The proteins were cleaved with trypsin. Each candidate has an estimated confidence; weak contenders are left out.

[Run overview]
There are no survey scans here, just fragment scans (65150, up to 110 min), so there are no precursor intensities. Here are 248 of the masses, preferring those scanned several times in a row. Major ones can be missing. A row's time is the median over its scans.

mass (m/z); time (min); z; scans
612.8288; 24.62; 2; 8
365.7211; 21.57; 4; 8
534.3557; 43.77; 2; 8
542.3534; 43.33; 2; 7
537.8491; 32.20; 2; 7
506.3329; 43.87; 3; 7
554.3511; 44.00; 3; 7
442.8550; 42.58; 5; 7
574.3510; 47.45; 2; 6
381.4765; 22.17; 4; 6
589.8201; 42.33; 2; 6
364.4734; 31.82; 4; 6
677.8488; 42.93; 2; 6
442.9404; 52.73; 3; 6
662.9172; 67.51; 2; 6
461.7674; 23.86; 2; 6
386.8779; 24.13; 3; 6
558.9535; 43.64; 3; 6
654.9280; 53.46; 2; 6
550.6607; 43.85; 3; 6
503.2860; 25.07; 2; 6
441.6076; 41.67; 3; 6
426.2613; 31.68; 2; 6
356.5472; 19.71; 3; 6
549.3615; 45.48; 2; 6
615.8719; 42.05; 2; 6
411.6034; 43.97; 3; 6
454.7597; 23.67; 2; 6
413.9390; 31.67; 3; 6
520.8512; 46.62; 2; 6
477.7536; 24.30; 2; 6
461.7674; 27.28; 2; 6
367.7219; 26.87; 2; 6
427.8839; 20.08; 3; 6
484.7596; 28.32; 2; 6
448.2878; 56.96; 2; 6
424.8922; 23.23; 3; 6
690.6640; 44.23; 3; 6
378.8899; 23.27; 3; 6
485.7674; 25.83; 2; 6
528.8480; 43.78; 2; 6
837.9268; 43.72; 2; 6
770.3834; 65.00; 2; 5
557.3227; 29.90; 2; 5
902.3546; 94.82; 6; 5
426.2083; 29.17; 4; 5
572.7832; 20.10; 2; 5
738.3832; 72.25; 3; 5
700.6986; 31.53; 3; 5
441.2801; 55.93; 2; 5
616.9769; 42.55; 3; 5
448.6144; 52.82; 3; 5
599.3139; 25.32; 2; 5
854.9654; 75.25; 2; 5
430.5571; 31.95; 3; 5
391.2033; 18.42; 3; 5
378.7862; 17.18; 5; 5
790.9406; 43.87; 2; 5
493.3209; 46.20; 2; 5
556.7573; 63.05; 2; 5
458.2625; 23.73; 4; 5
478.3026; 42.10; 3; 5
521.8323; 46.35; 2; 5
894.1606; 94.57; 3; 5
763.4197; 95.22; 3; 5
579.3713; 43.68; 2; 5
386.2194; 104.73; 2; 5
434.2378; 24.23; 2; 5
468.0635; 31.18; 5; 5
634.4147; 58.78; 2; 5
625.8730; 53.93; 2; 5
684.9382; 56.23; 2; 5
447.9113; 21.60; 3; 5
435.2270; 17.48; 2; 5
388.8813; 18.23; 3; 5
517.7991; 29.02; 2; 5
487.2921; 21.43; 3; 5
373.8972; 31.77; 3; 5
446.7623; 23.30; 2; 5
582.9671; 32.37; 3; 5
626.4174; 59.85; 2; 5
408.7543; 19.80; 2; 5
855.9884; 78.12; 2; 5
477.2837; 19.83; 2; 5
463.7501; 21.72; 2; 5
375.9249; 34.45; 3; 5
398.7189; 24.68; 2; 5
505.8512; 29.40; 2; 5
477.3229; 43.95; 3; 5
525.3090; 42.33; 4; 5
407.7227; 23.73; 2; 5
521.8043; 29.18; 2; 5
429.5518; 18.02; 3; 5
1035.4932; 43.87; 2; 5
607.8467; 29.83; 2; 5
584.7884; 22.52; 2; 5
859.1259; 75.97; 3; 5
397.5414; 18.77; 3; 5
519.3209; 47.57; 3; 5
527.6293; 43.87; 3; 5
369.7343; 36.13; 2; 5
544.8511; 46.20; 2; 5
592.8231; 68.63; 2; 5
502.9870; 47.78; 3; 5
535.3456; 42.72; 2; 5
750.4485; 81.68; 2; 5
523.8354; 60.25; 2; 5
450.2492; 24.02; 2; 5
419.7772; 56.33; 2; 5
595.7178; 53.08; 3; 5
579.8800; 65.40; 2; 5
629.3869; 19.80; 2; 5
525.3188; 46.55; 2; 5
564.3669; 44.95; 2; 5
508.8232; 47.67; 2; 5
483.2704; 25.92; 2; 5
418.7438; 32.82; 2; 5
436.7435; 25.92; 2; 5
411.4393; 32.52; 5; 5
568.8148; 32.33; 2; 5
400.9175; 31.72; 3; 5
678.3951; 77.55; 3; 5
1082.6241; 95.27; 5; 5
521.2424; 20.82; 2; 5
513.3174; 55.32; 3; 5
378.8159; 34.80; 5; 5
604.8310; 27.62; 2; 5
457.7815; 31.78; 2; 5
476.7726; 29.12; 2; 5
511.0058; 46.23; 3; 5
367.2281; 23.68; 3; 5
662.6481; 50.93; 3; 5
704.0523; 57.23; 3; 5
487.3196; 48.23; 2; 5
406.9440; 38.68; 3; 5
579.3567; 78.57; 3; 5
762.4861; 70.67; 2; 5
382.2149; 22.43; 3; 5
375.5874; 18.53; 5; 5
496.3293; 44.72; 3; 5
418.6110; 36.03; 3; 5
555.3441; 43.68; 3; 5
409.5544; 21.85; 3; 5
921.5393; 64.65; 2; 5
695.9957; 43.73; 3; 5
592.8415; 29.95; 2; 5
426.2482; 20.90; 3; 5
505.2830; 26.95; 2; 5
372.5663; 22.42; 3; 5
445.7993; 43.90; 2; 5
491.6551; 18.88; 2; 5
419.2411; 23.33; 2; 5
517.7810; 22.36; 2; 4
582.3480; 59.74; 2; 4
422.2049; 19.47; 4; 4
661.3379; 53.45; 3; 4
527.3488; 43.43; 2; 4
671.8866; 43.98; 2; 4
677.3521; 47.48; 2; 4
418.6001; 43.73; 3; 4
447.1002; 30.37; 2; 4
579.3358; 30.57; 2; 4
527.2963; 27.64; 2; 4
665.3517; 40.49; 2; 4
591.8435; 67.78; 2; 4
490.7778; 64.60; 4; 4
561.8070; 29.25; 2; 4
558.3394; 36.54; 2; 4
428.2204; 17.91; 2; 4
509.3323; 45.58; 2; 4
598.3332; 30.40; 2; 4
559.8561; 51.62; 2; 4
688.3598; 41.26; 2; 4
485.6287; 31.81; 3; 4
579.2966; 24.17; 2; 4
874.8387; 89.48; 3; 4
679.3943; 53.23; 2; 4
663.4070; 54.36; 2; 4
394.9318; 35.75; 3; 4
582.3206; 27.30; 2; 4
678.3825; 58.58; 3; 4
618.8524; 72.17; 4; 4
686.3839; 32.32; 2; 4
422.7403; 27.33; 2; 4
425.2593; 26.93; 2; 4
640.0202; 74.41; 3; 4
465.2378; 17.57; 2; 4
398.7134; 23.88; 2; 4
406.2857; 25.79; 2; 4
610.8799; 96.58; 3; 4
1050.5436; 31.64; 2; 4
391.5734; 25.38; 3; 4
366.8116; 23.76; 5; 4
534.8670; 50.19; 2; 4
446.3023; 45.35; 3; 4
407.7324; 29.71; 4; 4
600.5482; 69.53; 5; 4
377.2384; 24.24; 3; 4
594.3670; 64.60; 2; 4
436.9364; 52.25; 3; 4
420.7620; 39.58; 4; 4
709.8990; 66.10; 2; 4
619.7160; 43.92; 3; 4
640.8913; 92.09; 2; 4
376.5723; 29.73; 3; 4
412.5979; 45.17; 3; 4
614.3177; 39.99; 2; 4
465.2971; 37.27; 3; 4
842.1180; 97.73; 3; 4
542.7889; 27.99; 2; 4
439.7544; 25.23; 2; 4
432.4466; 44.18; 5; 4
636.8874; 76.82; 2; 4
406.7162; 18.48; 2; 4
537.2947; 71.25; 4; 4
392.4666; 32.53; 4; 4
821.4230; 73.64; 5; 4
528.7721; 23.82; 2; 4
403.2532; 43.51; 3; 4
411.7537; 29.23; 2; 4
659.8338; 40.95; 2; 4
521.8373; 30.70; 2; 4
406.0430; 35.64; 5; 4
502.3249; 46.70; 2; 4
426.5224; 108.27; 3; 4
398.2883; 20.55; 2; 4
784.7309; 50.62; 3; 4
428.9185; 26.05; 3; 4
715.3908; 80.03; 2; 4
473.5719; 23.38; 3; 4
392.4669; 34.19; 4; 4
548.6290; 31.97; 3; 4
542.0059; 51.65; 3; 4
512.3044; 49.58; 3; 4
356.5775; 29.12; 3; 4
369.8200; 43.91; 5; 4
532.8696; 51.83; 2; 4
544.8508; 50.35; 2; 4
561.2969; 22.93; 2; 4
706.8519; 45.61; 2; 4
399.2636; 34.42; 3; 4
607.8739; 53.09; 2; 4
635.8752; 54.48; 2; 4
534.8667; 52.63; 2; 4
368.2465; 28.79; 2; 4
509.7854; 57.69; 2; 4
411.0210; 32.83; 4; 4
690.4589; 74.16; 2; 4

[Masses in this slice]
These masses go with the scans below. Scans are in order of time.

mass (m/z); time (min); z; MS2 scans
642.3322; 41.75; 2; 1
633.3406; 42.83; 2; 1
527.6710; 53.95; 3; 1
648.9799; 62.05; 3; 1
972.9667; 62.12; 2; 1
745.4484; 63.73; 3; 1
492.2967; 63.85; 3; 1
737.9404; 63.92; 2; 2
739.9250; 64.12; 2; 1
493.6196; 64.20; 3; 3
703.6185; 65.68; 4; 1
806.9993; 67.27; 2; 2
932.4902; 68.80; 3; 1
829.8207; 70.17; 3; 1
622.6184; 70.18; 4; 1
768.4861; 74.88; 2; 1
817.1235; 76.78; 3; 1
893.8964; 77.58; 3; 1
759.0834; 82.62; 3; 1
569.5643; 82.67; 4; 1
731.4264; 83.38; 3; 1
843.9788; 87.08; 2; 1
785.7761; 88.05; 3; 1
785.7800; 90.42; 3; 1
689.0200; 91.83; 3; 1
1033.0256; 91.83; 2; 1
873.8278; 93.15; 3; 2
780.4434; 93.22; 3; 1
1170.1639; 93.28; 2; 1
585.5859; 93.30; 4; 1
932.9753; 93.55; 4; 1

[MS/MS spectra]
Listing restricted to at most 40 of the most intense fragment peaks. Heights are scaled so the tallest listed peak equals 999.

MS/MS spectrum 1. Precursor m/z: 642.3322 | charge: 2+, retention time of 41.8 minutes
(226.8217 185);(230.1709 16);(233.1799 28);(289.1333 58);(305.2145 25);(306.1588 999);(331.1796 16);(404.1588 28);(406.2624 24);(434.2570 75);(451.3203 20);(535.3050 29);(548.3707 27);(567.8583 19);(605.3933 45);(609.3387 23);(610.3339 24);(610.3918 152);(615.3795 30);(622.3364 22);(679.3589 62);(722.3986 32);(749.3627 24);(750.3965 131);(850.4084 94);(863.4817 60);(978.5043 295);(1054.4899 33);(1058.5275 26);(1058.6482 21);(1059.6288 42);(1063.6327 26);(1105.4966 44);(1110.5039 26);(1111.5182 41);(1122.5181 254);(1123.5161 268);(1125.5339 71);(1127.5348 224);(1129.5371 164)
Marked peaks: 306.1588 y2; 749.3627 y7; 850.4084 y8; 434.2570 b1; 535.3050 b2; 622.3364 b3; 679.3589 b4; 750.3965 b5; 863.4817 b6; 978.5043 b7; 289.1333 y2-NH3; 404.1588 y3-NH3; 406.2624 a1; 722.3986 a5; 305.2145 whole tag
Candidates, best first: {"(tmtpro)-ETSGAIDMR": "firm"}

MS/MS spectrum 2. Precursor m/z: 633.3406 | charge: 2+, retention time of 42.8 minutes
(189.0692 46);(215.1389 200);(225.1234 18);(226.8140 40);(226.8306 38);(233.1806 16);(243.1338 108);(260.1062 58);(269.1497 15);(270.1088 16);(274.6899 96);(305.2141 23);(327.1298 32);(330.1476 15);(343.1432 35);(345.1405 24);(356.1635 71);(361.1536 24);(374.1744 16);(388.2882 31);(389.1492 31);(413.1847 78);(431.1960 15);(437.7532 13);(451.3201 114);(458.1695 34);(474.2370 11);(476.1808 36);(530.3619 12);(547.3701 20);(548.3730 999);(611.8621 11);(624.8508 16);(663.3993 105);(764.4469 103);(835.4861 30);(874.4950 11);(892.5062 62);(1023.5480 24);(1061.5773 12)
Marked peaks: 451.3201 y1; 548.3730 y2; 663.3993 y3; 764.4469 y4; 835.4861 y5; 892.5062 y6; 1023.5480 y7; 243.1338 b2; 374.1744 b3; 431.1960 b4; 530.3619 y2-H2O; 874.4950 y6-H2O; 437.7532 y6-H2O(2+); 225.1234 b2-H2O; 356.1635 b3-H2O; 413.1847 b4-H2O; 215.1389 a2; 189.0692 int MG; 260.1062 int MGA; 345.1405 int GATD; 361.1536 int MGAT; 305.2141 whole tag
Candidates, best first: {"EIMGATDPK(tmtpro)": "firm"}

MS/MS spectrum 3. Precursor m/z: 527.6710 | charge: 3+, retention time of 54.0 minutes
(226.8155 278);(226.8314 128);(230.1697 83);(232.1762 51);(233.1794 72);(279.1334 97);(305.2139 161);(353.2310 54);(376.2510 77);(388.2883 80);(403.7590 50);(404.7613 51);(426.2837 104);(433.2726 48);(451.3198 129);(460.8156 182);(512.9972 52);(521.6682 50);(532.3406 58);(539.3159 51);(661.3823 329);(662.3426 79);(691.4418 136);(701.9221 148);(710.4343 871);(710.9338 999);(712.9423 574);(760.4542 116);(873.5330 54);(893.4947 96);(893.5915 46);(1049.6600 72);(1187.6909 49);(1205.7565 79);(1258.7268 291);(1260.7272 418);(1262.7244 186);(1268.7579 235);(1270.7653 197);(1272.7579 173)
Marked peaks: 460.8156 y5(2+); 1049.6600 y6; 1205.7565 y8; 376.2510 b1; 433.2726 b2; 532.3406 b3; 661.3823 b4; 760.4542 b5; 873.5330 b6; 691.4418 y3-NH3; 521.6682 precursor-H2O(3+); 305.2139 whole tag
Candidates, best first: {"(tmtpro)-AGVEVLTK(tmtpro)R": "firm"}

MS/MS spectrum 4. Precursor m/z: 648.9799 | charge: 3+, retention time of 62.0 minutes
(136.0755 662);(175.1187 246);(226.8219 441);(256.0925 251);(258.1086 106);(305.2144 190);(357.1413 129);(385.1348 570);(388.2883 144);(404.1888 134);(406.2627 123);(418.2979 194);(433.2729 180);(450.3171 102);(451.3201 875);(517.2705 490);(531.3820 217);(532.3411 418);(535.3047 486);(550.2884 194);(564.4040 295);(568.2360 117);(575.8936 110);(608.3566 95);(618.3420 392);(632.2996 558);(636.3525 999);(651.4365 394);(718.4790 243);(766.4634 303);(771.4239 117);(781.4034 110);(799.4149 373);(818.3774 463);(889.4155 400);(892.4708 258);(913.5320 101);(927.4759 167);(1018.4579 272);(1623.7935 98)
Marked peaks: 175.1187 y1; 404.1888 y3; 517.2705 y4; 632.2996 y5; 818.3774 y6; 889.4155 y7; 1018.4579 y8; 406.2627 b1; 535.3047 b2; 636.3525 b3; 799.4149 b4; 927.4759 b5; 618.3420 b3-H2O; 781.4034 b4-H2O; 608.3566 a3; 771.4239 a4; 258.1086 int QE; 136.0755 Y immonium; 305.2144 whole tag
Candidates, best first: {"(tmtpro)-TETYQEAWDLNDR": "firm"}

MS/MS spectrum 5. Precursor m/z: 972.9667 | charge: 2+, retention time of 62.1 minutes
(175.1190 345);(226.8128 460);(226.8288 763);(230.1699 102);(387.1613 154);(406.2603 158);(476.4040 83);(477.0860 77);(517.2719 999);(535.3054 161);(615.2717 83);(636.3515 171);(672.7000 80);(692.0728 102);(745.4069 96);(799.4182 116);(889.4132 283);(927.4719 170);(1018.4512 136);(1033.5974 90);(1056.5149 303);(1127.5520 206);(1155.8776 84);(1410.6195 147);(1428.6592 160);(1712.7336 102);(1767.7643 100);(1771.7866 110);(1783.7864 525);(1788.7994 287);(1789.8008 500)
The same neutral mass as scan 4, in a different charge state and at about the same time. Shared peaks include that scan's b2, b3, b4, b5, y1, y4, y7 and y8.
Marked peaks: 175.1190 y1; 517.2719 y4; 889.4132 y7; 1018.4512 y8; 1410.6195 y11; 406.2603 b1; 535.3054 b2; 636.3515 b3; 799.4182 b4; 927.4719 b5; 1056.5149 b6; 1127.5520 b7; 1428.6592 b9; 387.1613 y3-NH3; 615.2717 y5-NH3
Candidates, best first: {"(tmtpro)-TETYQEAWDLNDR": "firm"}

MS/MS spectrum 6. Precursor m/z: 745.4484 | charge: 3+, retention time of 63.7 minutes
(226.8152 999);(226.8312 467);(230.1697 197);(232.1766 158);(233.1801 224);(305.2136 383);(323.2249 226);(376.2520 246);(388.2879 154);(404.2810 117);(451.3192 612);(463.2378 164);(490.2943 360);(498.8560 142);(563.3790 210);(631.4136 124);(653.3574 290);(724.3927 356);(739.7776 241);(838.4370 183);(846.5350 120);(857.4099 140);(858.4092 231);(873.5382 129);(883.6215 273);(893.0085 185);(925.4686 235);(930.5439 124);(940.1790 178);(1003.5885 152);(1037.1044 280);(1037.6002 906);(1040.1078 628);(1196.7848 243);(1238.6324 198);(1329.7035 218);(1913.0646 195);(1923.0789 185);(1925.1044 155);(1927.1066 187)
Marked peaks: 451.3192 y1; 883.6215 y2; 498.8560 y3(2+); 563.3790 y4(2+); 1196.7848 y5; 376.2520 b1; 490.2943 b2; 653.3574 b3; 724.3927 b4; 838.4370 b5; 925.4686 b6; 1238.6324 b9; 739.7776 precursor-NH3(3+); 305.2136 whole tag
Candidates, best first: {"(tmtpro)-ANYANSIAEIK(tmtpro)K(tmtpro)": "firm"}

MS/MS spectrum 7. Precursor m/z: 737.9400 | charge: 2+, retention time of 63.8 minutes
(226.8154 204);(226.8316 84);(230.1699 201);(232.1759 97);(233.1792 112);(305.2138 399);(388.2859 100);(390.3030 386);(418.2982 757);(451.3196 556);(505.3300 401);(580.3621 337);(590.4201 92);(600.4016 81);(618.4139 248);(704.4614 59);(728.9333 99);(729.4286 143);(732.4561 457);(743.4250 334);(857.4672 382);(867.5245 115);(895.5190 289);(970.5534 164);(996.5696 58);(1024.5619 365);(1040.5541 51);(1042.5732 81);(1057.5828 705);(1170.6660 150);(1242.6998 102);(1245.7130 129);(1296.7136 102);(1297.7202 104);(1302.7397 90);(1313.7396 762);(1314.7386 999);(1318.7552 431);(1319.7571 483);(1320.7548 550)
Marked peaks: 451.3196 y1; 580.3621 y2; 743.4250 y3; 857.4672 y4; 970.5534 y5; 1057.5828 y6; 418.2982 b1; 505.3300 b2; 618.4139 b3; 732.4561 b4; 895.5190 b5; 1024.5619 b6; 1040.5541 y6-NH3; 600.4016 b3-H2O; 390.3030 a1; 590.4201 a3; 704.4614 a4; 867.5245 a5; 996.5696 a6; 728.9333 precursor-H2O(2+); 729.4286 precursor-NH3(2+); 305.2138 whole tag
Candidates, best first: {"(tmtpro)-ISLNYEK(tmtpro)": "firm"}

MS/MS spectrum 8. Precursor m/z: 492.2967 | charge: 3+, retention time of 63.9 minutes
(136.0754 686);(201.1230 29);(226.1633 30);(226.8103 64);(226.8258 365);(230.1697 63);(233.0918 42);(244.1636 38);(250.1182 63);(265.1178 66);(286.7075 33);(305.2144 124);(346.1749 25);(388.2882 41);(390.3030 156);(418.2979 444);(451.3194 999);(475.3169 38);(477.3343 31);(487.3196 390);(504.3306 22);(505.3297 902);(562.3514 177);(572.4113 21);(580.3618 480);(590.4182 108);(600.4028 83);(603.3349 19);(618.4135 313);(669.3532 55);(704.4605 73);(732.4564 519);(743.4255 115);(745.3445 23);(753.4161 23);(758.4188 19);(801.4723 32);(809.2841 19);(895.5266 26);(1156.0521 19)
Same neutral mass as scan 7, in a different charge state and at about the same time. Recurring here: scan 7's b1, b2, b3, b4, b5, y1, y2 and y3.
Marked peaks: 451.3194 y1; 226.1633 y1(2+); 580.3618 y2; 743.4255 y3; 418.2979 b1; 505.3297 b2; 618.4135 b3; 732.4564 b4; 895.5266 b5; 562.3514 y2-H2O; 487.3196 b2-H2O; 600.4028 b3-H2O; 390.3030 a1; 477.3343 a2; 590.4182 a3; 704.4605 a4; 201.1230 int SL; 136.0754 Y immonium; 305.2144 whole tag
Candidates, best first: {"(tmtpro)-ISLNYEK(tmtpro)": "firm"}

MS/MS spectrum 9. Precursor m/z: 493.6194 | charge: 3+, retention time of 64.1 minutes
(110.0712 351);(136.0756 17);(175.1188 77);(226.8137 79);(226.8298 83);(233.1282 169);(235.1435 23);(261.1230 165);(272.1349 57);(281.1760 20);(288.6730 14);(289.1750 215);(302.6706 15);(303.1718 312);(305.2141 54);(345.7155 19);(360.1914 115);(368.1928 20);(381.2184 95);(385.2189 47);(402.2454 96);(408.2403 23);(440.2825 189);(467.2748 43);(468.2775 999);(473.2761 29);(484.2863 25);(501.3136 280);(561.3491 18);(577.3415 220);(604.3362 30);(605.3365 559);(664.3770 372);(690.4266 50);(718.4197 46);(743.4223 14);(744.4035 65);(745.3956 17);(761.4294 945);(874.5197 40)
Marked peaks: 175.1188 y1; 402.2454 y3; 501.3136 y4; 664.3770 y5; 761.4294 y6; 381.2184 y6(2+); 874.5197 y7; 468.2775 b1; 605.3365 b2; 303.1718 b2(2+); 718.4197 b3; 408.2403 b4(2+); 272.1349 y2-NH3; 385.2189 y3-NH3; 484.2863 y4-NH3; 744.4035 y6-NH3; 440.2825 a1; 577.3415 a2; 690.4266 a3; 233.1282 int PY-CO; 261.1230 int PY; 360.1914 int PYV; 473.2761 int LPYV; 110.0712 H immonium; 136.0756 Y immonium; 305.2141 whole tag
Candidates, best first: {"(tmtpro)-YHLPYVLNR": "firm"}

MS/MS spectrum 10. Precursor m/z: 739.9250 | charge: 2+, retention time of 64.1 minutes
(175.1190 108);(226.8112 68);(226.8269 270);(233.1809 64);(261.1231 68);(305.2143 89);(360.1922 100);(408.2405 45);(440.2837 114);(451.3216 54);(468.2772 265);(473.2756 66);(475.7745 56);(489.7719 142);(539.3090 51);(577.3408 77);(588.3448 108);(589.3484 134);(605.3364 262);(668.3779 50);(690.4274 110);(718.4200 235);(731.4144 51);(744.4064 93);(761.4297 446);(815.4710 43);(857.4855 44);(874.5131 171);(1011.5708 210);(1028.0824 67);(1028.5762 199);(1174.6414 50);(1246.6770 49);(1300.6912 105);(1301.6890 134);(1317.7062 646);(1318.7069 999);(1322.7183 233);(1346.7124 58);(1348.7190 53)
The same neutral mass as scan 9, at another charge and at about the same time. The peaks in common include that scan's b1, b2, b3, b4(2+), y1, y6 and y7.
Marked peaks: 175.1190 y1; 761.4297 y6; 874.5131 y7; 1011.5708 y8; 468.2772 b1; 605.3364 b2; 718.4200 b3; 815.4710 b4; 408.2405 b4(2+); 489.7719 b5(2+); 539.3090 b6(2+); 744.4064 y6-NH3; 857.4855 y7-NH3; 440.2837 a1; 577.3408 a2; 690.4274 a3; 731.4144 precursor-NH3(2+); 360.1922 int PYV; 473.2756 int LPYV; 305.2143 whole tag
Candidates, best first: {"(tmtpro)-YHLPYVLNR": "firm"}

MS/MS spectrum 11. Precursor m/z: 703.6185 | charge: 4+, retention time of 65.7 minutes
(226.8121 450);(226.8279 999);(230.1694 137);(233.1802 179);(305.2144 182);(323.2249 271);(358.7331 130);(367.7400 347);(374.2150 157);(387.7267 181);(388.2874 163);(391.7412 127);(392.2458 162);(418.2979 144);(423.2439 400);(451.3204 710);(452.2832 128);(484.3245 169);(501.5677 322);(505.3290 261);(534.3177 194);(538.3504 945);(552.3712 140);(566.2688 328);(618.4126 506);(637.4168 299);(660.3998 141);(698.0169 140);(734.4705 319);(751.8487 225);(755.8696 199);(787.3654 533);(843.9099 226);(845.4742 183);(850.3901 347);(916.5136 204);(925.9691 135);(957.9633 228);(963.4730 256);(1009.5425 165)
Marked peaks: 451.3204 y1; 538.3504 y2; 637.4168 y3; 734.4705 y4; 367.7400 y4(2+); 566.2688 b6(2+); 751.8487 b9(2+); 501.5677 b9(3+); 787.3654 b10(2+); 843.9099 b11(2+); 957.9633 b13(2+); 358.7331 y4-H2O(2+); 305.2144 whole tag
Candidates, best first: {"(tmtpro)-M(ox)YQHHNWQGALLDYPVSK(tmtpro)": "firm"}

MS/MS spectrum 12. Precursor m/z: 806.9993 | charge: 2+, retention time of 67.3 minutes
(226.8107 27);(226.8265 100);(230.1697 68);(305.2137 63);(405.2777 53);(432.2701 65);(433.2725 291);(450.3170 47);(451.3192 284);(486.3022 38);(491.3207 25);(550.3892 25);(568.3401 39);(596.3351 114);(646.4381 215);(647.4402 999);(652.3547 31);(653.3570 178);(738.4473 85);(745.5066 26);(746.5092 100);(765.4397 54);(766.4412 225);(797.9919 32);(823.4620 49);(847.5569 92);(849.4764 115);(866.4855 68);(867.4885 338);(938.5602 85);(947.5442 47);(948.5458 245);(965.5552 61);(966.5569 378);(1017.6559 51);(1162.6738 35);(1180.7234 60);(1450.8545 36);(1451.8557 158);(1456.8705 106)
Marked peaks: 451.3192 y1; 550.3892 y2; 647.4402 y3; 746.5092 y4; 847.5569 y5; 1017.6559 y7; 1180.7234 y8; 433.2725 b1; 596.3351 b2; 653.3570 b3; 766.4412 b4; 867.4885 b5; 966.5569 b6; 1162.6738 b8; 849.4764 b5-H2O; 948.5458 b6-H2O; 405.2777 a1; 568.3401 a2; 738.4473 a4; 938.5602 a6; 797.9919 precursor-H2O(2+); 305.2137 whole tag
Candidates, best first: {"(tmtpro)-QYGITVPVK(tmtpro)": "firm"}

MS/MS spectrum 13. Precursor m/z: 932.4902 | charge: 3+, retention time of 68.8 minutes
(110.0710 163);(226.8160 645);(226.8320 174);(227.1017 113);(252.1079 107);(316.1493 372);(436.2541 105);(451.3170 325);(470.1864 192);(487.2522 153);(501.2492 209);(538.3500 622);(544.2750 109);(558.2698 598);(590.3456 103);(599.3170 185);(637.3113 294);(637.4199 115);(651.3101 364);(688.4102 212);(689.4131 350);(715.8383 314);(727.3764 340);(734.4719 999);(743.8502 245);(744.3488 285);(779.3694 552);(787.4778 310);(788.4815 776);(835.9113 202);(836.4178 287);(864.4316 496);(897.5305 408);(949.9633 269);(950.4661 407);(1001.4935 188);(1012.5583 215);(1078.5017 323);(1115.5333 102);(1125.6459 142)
Compared with scan 11, the neutral mass is about 16.00 Da lighter. Shared peaks include that scan's y1, y2, y3 and y4. Moved by the same mass, divided by the ion's charge: that scan's b6(2+) to 558.2698, b9(2+) to 743.8502, b10(2+) to 779.3694, b11(2+) to 835.9113, b13(2+) to 949.9633.
Marked peaks: 451.3170 y1; 538.3500 y2; 637.4199 y3; 734.4719 y4; 897.5305 y5; 1012.5583 y6; 1125.6459 y7; 436.2541 b1; 599.3170 b2; 727.3764 b3; 864.4316 b4; 1001.4935 b5; 501.2492 b5(2+); 1115.5333 b6; 558.2698 b6(2+); 651.3101 b7(2+); 743.8502 b9(2+); 779.3694 b10(2+); 835.9113 b11(2+); 949.9633 b13(2+); 252.1079 int HN; 110.0710 H immonium; 744.3488 b9(2+) isotope; 836.4178 b11(2+) isotope; 950.4661 b13(2+) isotope
Candidates, best first: {"(tmtpro)-MYQHHNWQGALLDYPVSK(tmtpro)": "firm"}

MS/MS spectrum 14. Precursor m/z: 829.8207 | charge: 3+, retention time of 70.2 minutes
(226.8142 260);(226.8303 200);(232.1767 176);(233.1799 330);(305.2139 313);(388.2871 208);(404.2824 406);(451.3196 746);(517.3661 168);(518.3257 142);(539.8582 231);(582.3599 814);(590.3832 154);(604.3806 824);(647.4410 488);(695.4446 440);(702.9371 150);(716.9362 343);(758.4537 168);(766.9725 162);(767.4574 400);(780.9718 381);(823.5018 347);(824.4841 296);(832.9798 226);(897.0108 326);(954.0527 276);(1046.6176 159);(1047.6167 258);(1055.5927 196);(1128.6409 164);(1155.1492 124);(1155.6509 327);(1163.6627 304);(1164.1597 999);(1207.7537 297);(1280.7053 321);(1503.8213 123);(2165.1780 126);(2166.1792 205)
Marked peaks: 451.3196 y1; 582.3599 y2; 695.4446 y3; 823.5018 y4; 1055.5927 y6; 1280.7053 y8; 404.2824 b1; 517.3661 b2; 539.8582 b4(2+); 1207.7537 b5; 604.3806 b5(2+); 716.9362 b7(2+); 767.4574 b8(2+); 832.9798 b9(2+); 897.0108 b10(2+); 758.4537 b8-H2O(2+); 305.2139 whole tag
Candidates, best first: {"(tmtpro)-VLK(tmtpro)EEPQTMQIMK(tmtpro)": "firm"}

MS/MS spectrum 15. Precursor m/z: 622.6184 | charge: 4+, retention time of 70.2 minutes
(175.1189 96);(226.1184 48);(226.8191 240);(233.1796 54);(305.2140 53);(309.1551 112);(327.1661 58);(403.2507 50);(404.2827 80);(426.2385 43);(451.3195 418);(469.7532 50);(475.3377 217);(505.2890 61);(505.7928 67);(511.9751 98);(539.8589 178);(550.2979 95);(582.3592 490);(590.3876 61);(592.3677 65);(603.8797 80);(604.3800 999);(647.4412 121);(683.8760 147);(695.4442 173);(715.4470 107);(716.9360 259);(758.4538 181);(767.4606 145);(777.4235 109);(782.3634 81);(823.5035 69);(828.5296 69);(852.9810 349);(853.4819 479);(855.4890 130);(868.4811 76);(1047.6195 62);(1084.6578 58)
The same neutral mass as scan 14, at another charge and at about the same time. Shared peaks include scan 14's b4(2+), b5(2+), b7(2+), b8(2+), y1, y2, y3 and y4.
Marked peaks: 451.3195 y1; 582.3592 y2; 695.4442 y3; 823.5035 y4; 404.2827 b1; 475.3377 b3(2+); 539.8589 b4(2+); 604.3800 b5(2+); 716.9360 b7(2+); 767.4606 b8(2+); 758.4538 b8-H2O(2+); 226.1184 int PQ; 309.1551 int PQT-H2O; 327.1661 int PQT; 305.2140 whole tag
Candidates, best first: {"(tmtpro)-VLK(tmtpro)EEPQTMQIMK(tmtpro)": "firm"}

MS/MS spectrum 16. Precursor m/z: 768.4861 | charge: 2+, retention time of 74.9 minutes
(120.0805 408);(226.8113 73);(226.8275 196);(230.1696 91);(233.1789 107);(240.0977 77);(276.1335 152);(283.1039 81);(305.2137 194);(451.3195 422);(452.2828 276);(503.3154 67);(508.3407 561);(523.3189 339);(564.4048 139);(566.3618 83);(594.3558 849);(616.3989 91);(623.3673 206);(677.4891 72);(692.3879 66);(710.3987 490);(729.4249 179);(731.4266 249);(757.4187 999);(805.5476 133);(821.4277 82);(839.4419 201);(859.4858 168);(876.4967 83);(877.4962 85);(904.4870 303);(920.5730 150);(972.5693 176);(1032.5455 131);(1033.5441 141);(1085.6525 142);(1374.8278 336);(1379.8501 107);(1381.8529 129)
Marked peaks: 451.3195 y1; 564.4048 y2; 677.4891 y3; 805.5476 y4; 920.5730 y5; 503.3154 b2; 616.3989 b3; 731.4266 b4; 859.4858 b5; 972.5693 b6; 1085.6525 b7; 305.2137 whole tag
Candidates, best first: {"(tmtpro)-PTIN(deam)QLIK(tmtpro)": "firm"}

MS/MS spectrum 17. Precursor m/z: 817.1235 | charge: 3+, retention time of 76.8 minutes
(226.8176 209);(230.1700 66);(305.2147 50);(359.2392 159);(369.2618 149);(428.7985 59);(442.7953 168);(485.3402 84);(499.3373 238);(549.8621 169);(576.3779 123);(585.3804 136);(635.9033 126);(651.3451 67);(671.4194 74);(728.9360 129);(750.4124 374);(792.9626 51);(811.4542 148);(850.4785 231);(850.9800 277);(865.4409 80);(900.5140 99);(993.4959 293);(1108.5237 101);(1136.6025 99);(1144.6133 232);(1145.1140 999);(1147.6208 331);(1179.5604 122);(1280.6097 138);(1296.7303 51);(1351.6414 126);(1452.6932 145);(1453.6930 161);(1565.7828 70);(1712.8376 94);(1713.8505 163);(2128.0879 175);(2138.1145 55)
Marked peaks: 359.2392 y3; 651.3451 y5; 750.4124 y6; 865.4409 y7; 993.4959 y8; 1108.5237 y9; 1179.5604 y10; 1280.6097 y11; 1351.6414 y12; 1452.6932 y13; 1565.7828 y14; 1712.8376 y15; 369.2618 b1(2+); 442.7953 b2(2+); 499.3373 b3(2+); 549.8621 b4(2+); 585.3804 b5(2+); 635.9033 b6(2+); 671.4194 b7(2+); 728.9360 b8(2+); 792.9626 b9(2+); 850.4785 b10(2+); 576.3779 b5-H2O(2+); 811.4542 precursor-NH3(3+); 305.2147 whole tag; 850.9800 b10(2+) isotope; 1453.6930 y13 isotope; 1713.8505 y15 isotope
Candidates, best first: {"(tmtpro)-K(tmtpro)FLTATADQDVYEALR": "firm"}

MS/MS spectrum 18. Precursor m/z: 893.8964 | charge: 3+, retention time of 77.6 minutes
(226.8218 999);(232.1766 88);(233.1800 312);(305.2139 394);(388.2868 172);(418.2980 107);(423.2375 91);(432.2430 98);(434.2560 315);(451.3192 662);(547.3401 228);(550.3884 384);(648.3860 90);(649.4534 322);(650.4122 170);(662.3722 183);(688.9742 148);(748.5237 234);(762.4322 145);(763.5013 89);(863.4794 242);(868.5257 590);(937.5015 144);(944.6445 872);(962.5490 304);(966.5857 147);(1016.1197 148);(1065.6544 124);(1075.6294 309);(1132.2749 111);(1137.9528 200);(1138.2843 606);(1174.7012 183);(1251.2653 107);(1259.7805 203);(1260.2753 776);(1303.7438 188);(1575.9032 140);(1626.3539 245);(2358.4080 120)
Marked peaks: 451.3192 y1; 550.3884 y2; 649.4534 y3; 748.5237 y4; 944.6445 y6; 688.9742 y7(2+); 434.2560 b1; 547.3401 b2; 648.3860 b3; 762.4322 b4; 863.4794 b5; 962.5490 b6; 1075.6294 b7; 1174.7012 b8; 1303.7438 b9; 868.5257 b10(2+); 966.5857 b12(2+); 1016.1197 b13(2+); 1065.6544 b14(2+); 305.2139 whole tag
Candidates, best first: {"(tmtpro)-EITNTVIVEK(tmtpro)PVVVVK(tmtpro)": "firm"}

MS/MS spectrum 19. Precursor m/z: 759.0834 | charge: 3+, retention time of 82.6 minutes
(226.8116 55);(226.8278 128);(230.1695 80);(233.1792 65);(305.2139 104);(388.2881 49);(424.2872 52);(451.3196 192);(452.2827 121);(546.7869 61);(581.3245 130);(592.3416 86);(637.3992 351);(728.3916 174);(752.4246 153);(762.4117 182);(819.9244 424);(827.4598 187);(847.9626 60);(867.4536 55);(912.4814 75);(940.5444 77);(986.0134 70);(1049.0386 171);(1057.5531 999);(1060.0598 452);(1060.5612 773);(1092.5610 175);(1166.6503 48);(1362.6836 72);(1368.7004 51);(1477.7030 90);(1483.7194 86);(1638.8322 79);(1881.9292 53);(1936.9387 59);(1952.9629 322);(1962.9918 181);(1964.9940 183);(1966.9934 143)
Marked peaks: 451.3196 y1; 637.3992 y2; 752.4246 y3; 867.4536 y4; 1092.5610 y6; 546.7869 y6(2+); 847.9626 y11(2+); 912.4814 y12(2+); 452.2827 b1; 581.3245 b2; 728.3916 b3; 827.4598 b4; 940.5444 b5; 592.3416 b7(2+); 762.4117 b10(2+); 1638.8322 b11; 819.9244 b11(2+); 1166.6503 b7-NH3; 424.2872 a1; 305.2139 whole tag
Candidates, best first: {"(tmtpro)-FEFVLSRPQDDWK(tmtpro)": "firm"}

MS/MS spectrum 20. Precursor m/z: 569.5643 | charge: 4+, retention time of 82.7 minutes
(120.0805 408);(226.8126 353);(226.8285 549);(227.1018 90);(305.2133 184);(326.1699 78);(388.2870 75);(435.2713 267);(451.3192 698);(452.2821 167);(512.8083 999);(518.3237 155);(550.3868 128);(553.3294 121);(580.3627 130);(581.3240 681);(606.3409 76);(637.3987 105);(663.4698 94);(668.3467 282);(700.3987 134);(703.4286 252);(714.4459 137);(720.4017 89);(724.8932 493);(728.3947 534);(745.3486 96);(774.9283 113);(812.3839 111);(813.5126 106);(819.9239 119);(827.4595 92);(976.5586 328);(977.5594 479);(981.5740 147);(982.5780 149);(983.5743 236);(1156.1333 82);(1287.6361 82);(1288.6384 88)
The same neutral mass as scan 19, in a different charge state and at about the same time. Recurring here: that scan's b1, b2, b3, b4, b11(2+), y1 and y2.
Marked peaks: 451.3192 y1; 637.3987 y2; 668.3467 y8(2+); 724.8932 y9(2+); 452.2821 b1; 581.3240 b2; 728.3947 b3; 827.4595 b4; 819.9239 b11(2+); 553.3294 a2; 700.3987 a3; 120.0805 F immonium; 305.2133 whole tag
Candidates, best first: {"(tmtpro)-FEFVLSRPQDDWK(tmtpro)": "firm"}

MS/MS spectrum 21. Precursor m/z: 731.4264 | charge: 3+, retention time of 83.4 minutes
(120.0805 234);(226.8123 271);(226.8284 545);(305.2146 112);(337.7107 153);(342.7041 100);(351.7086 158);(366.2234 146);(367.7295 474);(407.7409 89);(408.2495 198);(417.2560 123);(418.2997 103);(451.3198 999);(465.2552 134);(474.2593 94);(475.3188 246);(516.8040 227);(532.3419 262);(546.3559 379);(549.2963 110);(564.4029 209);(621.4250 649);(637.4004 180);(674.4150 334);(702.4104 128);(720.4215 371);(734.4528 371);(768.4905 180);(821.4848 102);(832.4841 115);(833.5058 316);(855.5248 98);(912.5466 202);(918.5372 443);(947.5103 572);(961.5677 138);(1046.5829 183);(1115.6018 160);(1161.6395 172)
Marked peaks: 451.3198 y1; 637.4004 y2; 734.4528 y3; 367.7295 y3(2+); 821.4848 y4; 918.5372 y5; 418.2997 b1; 532.3419 b2; 720.4215 b4; 833.5058 b5; 961.5677 b6; 1161.6395 b8; 702.4104 b4-H2O; 305.2146 whole tag
Candidates, best first: {"(tmtpro)-INSTLQAELPSPWK(tmtpro)": "firm"}
Probable co-eluting peptide: (tmtpro)-GLAQGTDVSFGSFGLK(tmtpro) (3+, m/z 731.41): 475.3188 b2; 546.3559 b3; 564.4029 y2; 621.4250 y3; 674.4150 b4; 768.4905 y4; 832.4841 b6; 855.5248 y5; 912.5466 y6; 947.5103 b7; 1046.5829 b8

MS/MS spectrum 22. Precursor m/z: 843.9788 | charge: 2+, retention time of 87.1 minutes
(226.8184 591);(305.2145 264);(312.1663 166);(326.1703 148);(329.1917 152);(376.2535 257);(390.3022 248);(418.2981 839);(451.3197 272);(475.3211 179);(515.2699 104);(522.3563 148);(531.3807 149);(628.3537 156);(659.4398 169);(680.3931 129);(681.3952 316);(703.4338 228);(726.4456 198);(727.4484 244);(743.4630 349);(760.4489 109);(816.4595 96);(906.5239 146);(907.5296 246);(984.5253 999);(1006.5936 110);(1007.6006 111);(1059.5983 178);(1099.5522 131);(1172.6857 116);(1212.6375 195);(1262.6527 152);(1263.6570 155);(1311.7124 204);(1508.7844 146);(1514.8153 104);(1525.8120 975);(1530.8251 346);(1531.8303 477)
Marked peaks: 329.1917 y3; 515.2699 y4; 628.3537 y5; 984.5253 y9; 1099.5522 y10; 1212.6375 y11; 1311.7124 y12; 376.2535 b1; 475.3211 b2; 703.4338 b4; 760.4489 b5; 1059.5983 b8; 1172.6857 b9; 312.1663 y3-NH3; 305.2145 whole tag
Candidates, best first: {"(tmtpro)-AVLDGLGEIWPGR": "firm"}

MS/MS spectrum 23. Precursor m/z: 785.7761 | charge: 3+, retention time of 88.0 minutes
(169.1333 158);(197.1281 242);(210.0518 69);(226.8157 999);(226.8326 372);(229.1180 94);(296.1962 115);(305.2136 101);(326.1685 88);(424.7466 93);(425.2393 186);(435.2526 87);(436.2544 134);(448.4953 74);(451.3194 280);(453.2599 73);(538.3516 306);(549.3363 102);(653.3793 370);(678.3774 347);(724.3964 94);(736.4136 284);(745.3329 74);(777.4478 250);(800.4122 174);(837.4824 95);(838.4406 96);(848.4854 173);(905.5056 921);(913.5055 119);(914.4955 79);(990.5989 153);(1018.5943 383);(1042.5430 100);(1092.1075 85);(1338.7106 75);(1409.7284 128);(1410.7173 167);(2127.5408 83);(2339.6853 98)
Marked peaks: 451.3194 y1; 538.3516 y2; 653.3793 y3; 800.4122 y4; 913.5055 y5; 1042.5430 y6; 436.2544 b1; 549.3363 b2; 678.3774 b3; 777.4478 b4; 848.4854 b5; 905.5056 b6; 1018.5943 b7; 736.4136 y4-CH4SO; 990.5989 a7; 169.1333 int PV-CO; 197.1281 int PV; 229.1180 int EV; 296.1962 int PVV; 425.2393 int PVVE; 305.2136 whole tag
Candidates, best first: {"(tmtpro)-MIEVAGIPVVELM(ox)DSK(tmtpro)": "firm"}

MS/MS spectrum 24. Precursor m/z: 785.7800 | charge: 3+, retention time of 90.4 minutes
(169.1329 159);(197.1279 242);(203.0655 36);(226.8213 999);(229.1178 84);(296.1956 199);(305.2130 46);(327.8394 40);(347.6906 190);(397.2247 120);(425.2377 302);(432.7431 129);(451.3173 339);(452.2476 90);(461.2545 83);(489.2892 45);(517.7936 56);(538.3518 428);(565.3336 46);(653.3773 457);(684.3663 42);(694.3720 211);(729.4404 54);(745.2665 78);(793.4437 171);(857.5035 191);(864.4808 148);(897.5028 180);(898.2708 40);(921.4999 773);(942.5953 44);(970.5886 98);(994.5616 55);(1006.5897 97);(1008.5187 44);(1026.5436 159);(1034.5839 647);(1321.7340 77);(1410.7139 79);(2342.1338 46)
Same precursor as scan 23, but 2 min later. A modification may sit on another residue here, which would move the fragments between the two sites. Recurring here: scan 23's y1, y2 and y3.
Marked peaks: 451.3173 y1; 538.3518 y2; 653.3773 y3; 897.5028 y5; 1026.5436 y6; 1321.7340 y9; 452.2476 b1; 565.3336 b2; 694.3720 b3; 793.4437 b4; 864.4808 b5; 921.4999 b6; 1034.5839 b7; 729.4404 b4-CH4SO; 857.5035 b6-CH4SO; 970.5886 b7-CH4SO; 1006.5897 a7; 169.1329 int PV-CO; 197.1279 int PV; 203.0655 int DS; 229.1178 int EV; 296.1956 int PVV; 425.2377 int PVVE; 305.2130 whole tag
Candidates, best first: {"(tmtpro)-M(ox)IEVAGIPVVELMDSK(tmtpro)": "firm"}

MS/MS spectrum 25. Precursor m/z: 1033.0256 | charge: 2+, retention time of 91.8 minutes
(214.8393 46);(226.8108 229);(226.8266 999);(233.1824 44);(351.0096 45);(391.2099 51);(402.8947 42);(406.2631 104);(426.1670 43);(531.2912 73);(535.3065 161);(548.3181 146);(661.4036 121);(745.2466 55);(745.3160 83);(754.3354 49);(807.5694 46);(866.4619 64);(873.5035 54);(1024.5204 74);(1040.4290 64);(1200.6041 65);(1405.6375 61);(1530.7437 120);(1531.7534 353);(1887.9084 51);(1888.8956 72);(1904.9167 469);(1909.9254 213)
Marked peaks: 548.3181 y4; 661.4036 y5; 1530.7437 y12; 406.2631 b1; 535.3065 b2; 866.4619 b5; 531.2912 y4-NH3; 1024.5204 precursor-NH3(2+)
Candidates, best first: {"(tmtpro)-TEPSFFMMELPIYR": "good"}

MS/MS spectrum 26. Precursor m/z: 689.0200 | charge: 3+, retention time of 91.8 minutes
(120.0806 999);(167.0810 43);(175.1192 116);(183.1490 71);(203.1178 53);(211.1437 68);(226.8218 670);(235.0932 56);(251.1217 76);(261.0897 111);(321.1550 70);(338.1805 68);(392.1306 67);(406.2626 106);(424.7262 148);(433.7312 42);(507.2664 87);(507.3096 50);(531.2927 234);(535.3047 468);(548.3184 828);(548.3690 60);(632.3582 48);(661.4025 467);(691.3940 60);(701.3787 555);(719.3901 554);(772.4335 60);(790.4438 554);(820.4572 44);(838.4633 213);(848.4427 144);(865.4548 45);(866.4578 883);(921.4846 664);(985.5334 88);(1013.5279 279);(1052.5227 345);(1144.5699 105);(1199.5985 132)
The same neutral mass as scan 25, in a different charge state and at about the same time. Recurring here: that scan's b1, b2, b5, y4 and y5.
Marked peaks: 175.1192 y1; 338.1805 y2; 548.3184 y4; 661.4025 y5; 790.4438 y6; 921.4846 y7; 1052.5227 y8; 1199.5985 y9; 406.2626 b1; 535.3047 b2; 632.3582 b3; 719.3901 b4; 866.4578 b5; 1013.5279 b6; 1144.5699 b7; 321.1550 y2-NH3; 531.2927 y4-NH3; 772.4335 y6-H2O; 701.3787 b4-H2O; 848.4427 b5-H2O; 507.3096 a2; 691.3940 a4; 838.4633 a5; 985.5334 a6; 183.1490 int LP-CO; 211.1437 int LP; 261.0897 int ME; 392.1306 int MME; 120.0806 F immonium
Candidates, best first: {"(tmtpro)-TEPSFFMMELPIYR": "firm"}

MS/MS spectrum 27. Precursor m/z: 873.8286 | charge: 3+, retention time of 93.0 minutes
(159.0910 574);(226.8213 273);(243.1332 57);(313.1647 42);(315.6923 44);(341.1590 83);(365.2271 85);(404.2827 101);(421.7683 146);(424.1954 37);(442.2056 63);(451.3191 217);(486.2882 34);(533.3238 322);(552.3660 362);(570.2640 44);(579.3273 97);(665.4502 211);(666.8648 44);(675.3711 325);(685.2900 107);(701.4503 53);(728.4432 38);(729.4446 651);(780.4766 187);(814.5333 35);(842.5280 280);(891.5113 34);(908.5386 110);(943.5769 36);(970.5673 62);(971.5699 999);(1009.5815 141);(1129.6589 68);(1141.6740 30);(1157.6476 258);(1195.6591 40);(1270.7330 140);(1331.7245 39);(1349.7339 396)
Marked peaks: 451.3191 y1; 552.3660 y2; 665.4502 y3; 780.4766 y4; 908.5386 y5; 1009.5815 y6; 1195.6591 y7; 1349.7339 y9; 675.3711 y9(2+); 404.2827 b1; 533.3238 b2; 729.4446 b4; 842.5280 b5; 971.5699 b6; 1157.6476 b7; 1270.7330 b8; 891.5113 y5-NH3; 1331.7245 y9-H2O; 701.4503 a4; 814.5333 a5; 943.5769 a6; 1129.6589 a7; 243.1332 int IE; 341.1590 int PGW; 442.2056 int PGWT; 570.2640 int PGWTQ; 685.2900 int PGWTQD; 159.0910 W immonium
Candidates, best first: {"(tmtpro)-VEPVIEWIPGWTQDLTK(tmtpro)": "firm"}

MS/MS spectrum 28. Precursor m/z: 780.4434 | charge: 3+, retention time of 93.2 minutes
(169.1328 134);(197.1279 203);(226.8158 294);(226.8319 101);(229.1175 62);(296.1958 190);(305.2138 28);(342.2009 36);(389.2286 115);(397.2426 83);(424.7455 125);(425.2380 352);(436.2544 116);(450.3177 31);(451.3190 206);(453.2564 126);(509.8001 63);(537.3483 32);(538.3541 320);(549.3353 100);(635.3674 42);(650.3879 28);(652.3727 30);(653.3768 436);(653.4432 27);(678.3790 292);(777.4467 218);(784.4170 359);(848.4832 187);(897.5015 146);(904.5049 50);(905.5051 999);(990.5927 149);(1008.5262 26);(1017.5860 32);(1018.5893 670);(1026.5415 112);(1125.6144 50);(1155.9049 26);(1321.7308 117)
Against scan 23, the neutral mass is about 16.00 Da lighter. Recurring here: that scan's b3, b4, b5, b6, b7, y1, y2 and y3. Moved by the same mass: scan 23's y4 to 784.4170, y5 to 897.5015, y6 to 1026.5415.
Marked peaks: 451.3190 y1; 538.3541 y2; 653.3768 y3; 784.4170 y4; 897.5015 y5; 1026.5415 y6; 1125.6144 y7; 1321.7308 y9; 436.2544 b1; 549.3353 b2; 678.3790 b3; 777.4467 b4; 848.4832 b5; 905.5051 b6; 1018.5893 b7; 635.3674 y3-H2O; 1008.5262 y6-H2O; 650.3879 a3; 990.5927 a7; 169.1328 int PV-CO; 197.1279 int PV; 229.1175 int EV; 296.1958 int PVV; 342.2009 int IEV; 425.2380 int PVVE; 305.2138 whole tag
Candidates, best first: {"(tmtpro)-MIEVAGIPVVELMDSK(tmtpro)": "firm"}

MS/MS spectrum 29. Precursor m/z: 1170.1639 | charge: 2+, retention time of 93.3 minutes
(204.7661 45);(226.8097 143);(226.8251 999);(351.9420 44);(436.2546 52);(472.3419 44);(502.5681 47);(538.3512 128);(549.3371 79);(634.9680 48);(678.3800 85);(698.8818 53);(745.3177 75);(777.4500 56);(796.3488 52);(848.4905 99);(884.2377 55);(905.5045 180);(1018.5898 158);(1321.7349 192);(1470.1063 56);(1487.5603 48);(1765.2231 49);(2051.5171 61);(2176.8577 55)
The same neutral mass as scan 28, at another charge and at about the same time. Recurring here: scan 28's b2, b3, b4, b5, b6, b7, y2 and y9.
Marked peaks: 538.3512 y2; 1321.7349 y9; 436.2546 b1; 549.3371 b2; 678.3800 b3; 777.4500 b4; 848.4905 b5; 905.5045 b6; 1018.5898 b7
Candidates, best first: {"(tmtpro)-MIEVAGIPVVELMDSK(tmtpro)": "firm"}

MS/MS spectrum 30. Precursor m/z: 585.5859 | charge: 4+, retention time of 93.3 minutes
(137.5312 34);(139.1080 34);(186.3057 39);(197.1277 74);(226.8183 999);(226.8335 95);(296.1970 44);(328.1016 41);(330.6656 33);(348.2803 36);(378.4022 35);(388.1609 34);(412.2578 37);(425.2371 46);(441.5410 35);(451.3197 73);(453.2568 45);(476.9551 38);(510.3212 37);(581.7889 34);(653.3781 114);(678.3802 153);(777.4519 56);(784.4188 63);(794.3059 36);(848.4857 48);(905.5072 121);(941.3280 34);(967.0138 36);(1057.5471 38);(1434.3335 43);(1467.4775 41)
Same neutral mass as scan 29, in a different charge state and at about the same time. The peaks in common include that scan's b3, b4, b5 and b6.
Marked peaks: 451.3197 y1; 653.3781 y3; 784.4188 y4; 678.3802 b3; 777.4519 b4; 848.4857 b5; 905.5072 b6; 296.1970 int PVV; 425.2371 int PVVE
Candidates, best first: {"(tmtpro)-MIEVAGIPVVELMDSK(tmtpro)": "good"}

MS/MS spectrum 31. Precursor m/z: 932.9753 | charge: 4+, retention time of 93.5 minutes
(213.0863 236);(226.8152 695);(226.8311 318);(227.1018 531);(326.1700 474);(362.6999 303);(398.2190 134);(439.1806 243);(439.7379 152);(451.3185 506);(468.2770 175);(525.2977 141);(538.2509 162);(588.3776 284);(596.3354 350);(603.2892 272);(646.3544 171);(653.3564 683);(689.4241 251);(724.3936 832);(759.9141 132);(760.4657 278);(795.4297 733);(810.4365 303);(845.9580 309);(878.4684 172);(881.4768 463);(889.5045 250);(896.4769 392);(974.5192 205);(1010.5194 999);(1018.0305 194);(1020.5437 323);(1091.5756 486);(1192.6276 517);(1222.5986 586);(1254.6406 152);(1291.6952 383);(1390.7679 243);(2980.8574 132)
Marked peaks: 451.3185 y1; 588.3776 y2; 689.4241 y3; 760.4657 y4; 889.5045 y5; 1020.5437 y6; 1091.5756 y7; 1192.6276 y8; 1291.6952 y9; 646.3544 y9(2+); 1390.7679 y10; 759.9141 y11(2+); 810.4365 y12(2+); 845.9580 y13(2+); 881.4768 y14(2+); 974.5192 y15(2+); 1018.0305 y16(2+); 468.2770 b1; 525.2977 b2; 596.3354 b3; 653.3564 b4; 724.3936 b5; 795.4297 b6; 896.4769 b7; 1010.5194 b8; 1222.5986 b10; 878.4684 b7-H2O; 213.0863 int PD; 227.1018 int PE; 326.1700 int PEV; 439.1806 int PDPE; 538.2509 int PDPEV
Candidates, best first: {"(tmtpro)-YGAGAATNPDPEVFSWAATQVVTAMEATHK(tmtpro)": "firm"}

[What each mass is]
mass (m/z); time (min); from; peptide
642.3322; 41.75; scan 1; (tmtpro)-ETSGAIDMR
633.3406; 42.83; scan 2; EIMGATDPK(tmtpro)
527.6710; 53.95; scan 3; (tmtpro)-AGVEVLTK(tmtpro)R
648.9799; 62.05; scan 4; (tmtpro)-TETYQEAWDLNDR
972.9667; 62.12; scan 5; (tmtpro)-TETYQEAWDLNDR
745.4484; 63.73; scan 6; (tmtpro)-ANYANSIAEIK(tmtpro)K(tmtpro)
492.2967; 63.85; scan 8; (tmtpro)-ISLNYEK(tmtpro)
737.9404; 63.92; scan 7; (tmtpro)-ISLNYEK(tmtpro)
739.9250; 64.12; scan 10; (tmtpro)-YHLPYVLNR
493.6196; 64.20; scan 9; (tmtpro)-YHLPYVLNR
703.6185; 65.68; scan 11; (tmtpro)-M(ox)YQHHNWQGALLDYPVSK(tmtpro)
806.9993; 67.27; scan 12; (tmtpro)-QYGITVPVK(tmtpro)
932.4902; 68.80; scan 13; (tmtpro)-MYQHHNWQGALLDYPVSK(tmtpro)
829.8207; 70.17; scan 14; (tmtpro)-VLK(tmtpro)EEPQTMQIMK(tmtpro)
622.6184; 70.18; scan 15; (tmtpro)-VLK(tmtpro)EEPQTMQIMK(tmtpro)
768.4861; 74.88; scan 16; (tmtpro)-PTIN(deam)QLIK(tmtpro)
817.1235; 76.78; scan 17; (tmtpro)-K(tmtpro)FLTATADQDVYEALR
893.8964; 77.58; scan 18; (tmtpro)-EITNTVIVEK(tmtpro)PVVVVK(tmtpro)
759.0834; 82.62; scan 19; (tmtpro)-FEFVLSRPQDDWK(tmtpro)
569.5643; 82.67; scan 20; (tmtpro)-FEFVLSRPQDDWK(tmtpro)
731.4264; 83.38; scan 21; (tmtpro)-INSTLQAELPSPWK(tmtpro)
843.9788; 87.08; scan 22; (tmtpro)-AVLDGLGEIWPGR
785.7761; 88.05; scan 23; (tmtpro)-MIEVAGIPVVELM(ox)DSK(tmtpro)
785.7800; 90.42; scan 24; (tmtpro)-M(ox)IEVAGIPVVELMDSK(tmtpro)
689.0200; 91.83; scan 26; (tmtpro)-TEPSFFMMELPIYR
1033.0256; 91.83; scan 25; (tmtpro)-TEPSFFMMELPIYR
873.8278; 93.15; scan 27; (tmtpro)-VEPVIEWIPGWTQDLTK(tmtpro)
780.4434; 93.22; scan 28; (tmtpro)-MIEVAGIPVVELMDSK(tmtpro)
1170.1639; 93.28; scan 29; (tmtpro)-MIEVAGIPVVELMDSK(tmtpro)
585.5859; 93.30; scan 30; (tmtpro)-MIEVAGIPVVELMDSK(tmtpro)
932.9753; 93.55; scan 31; (tmtpro)-YGAGAATNPDPEVFSWAATQVVTAMEATHK(tmtpro)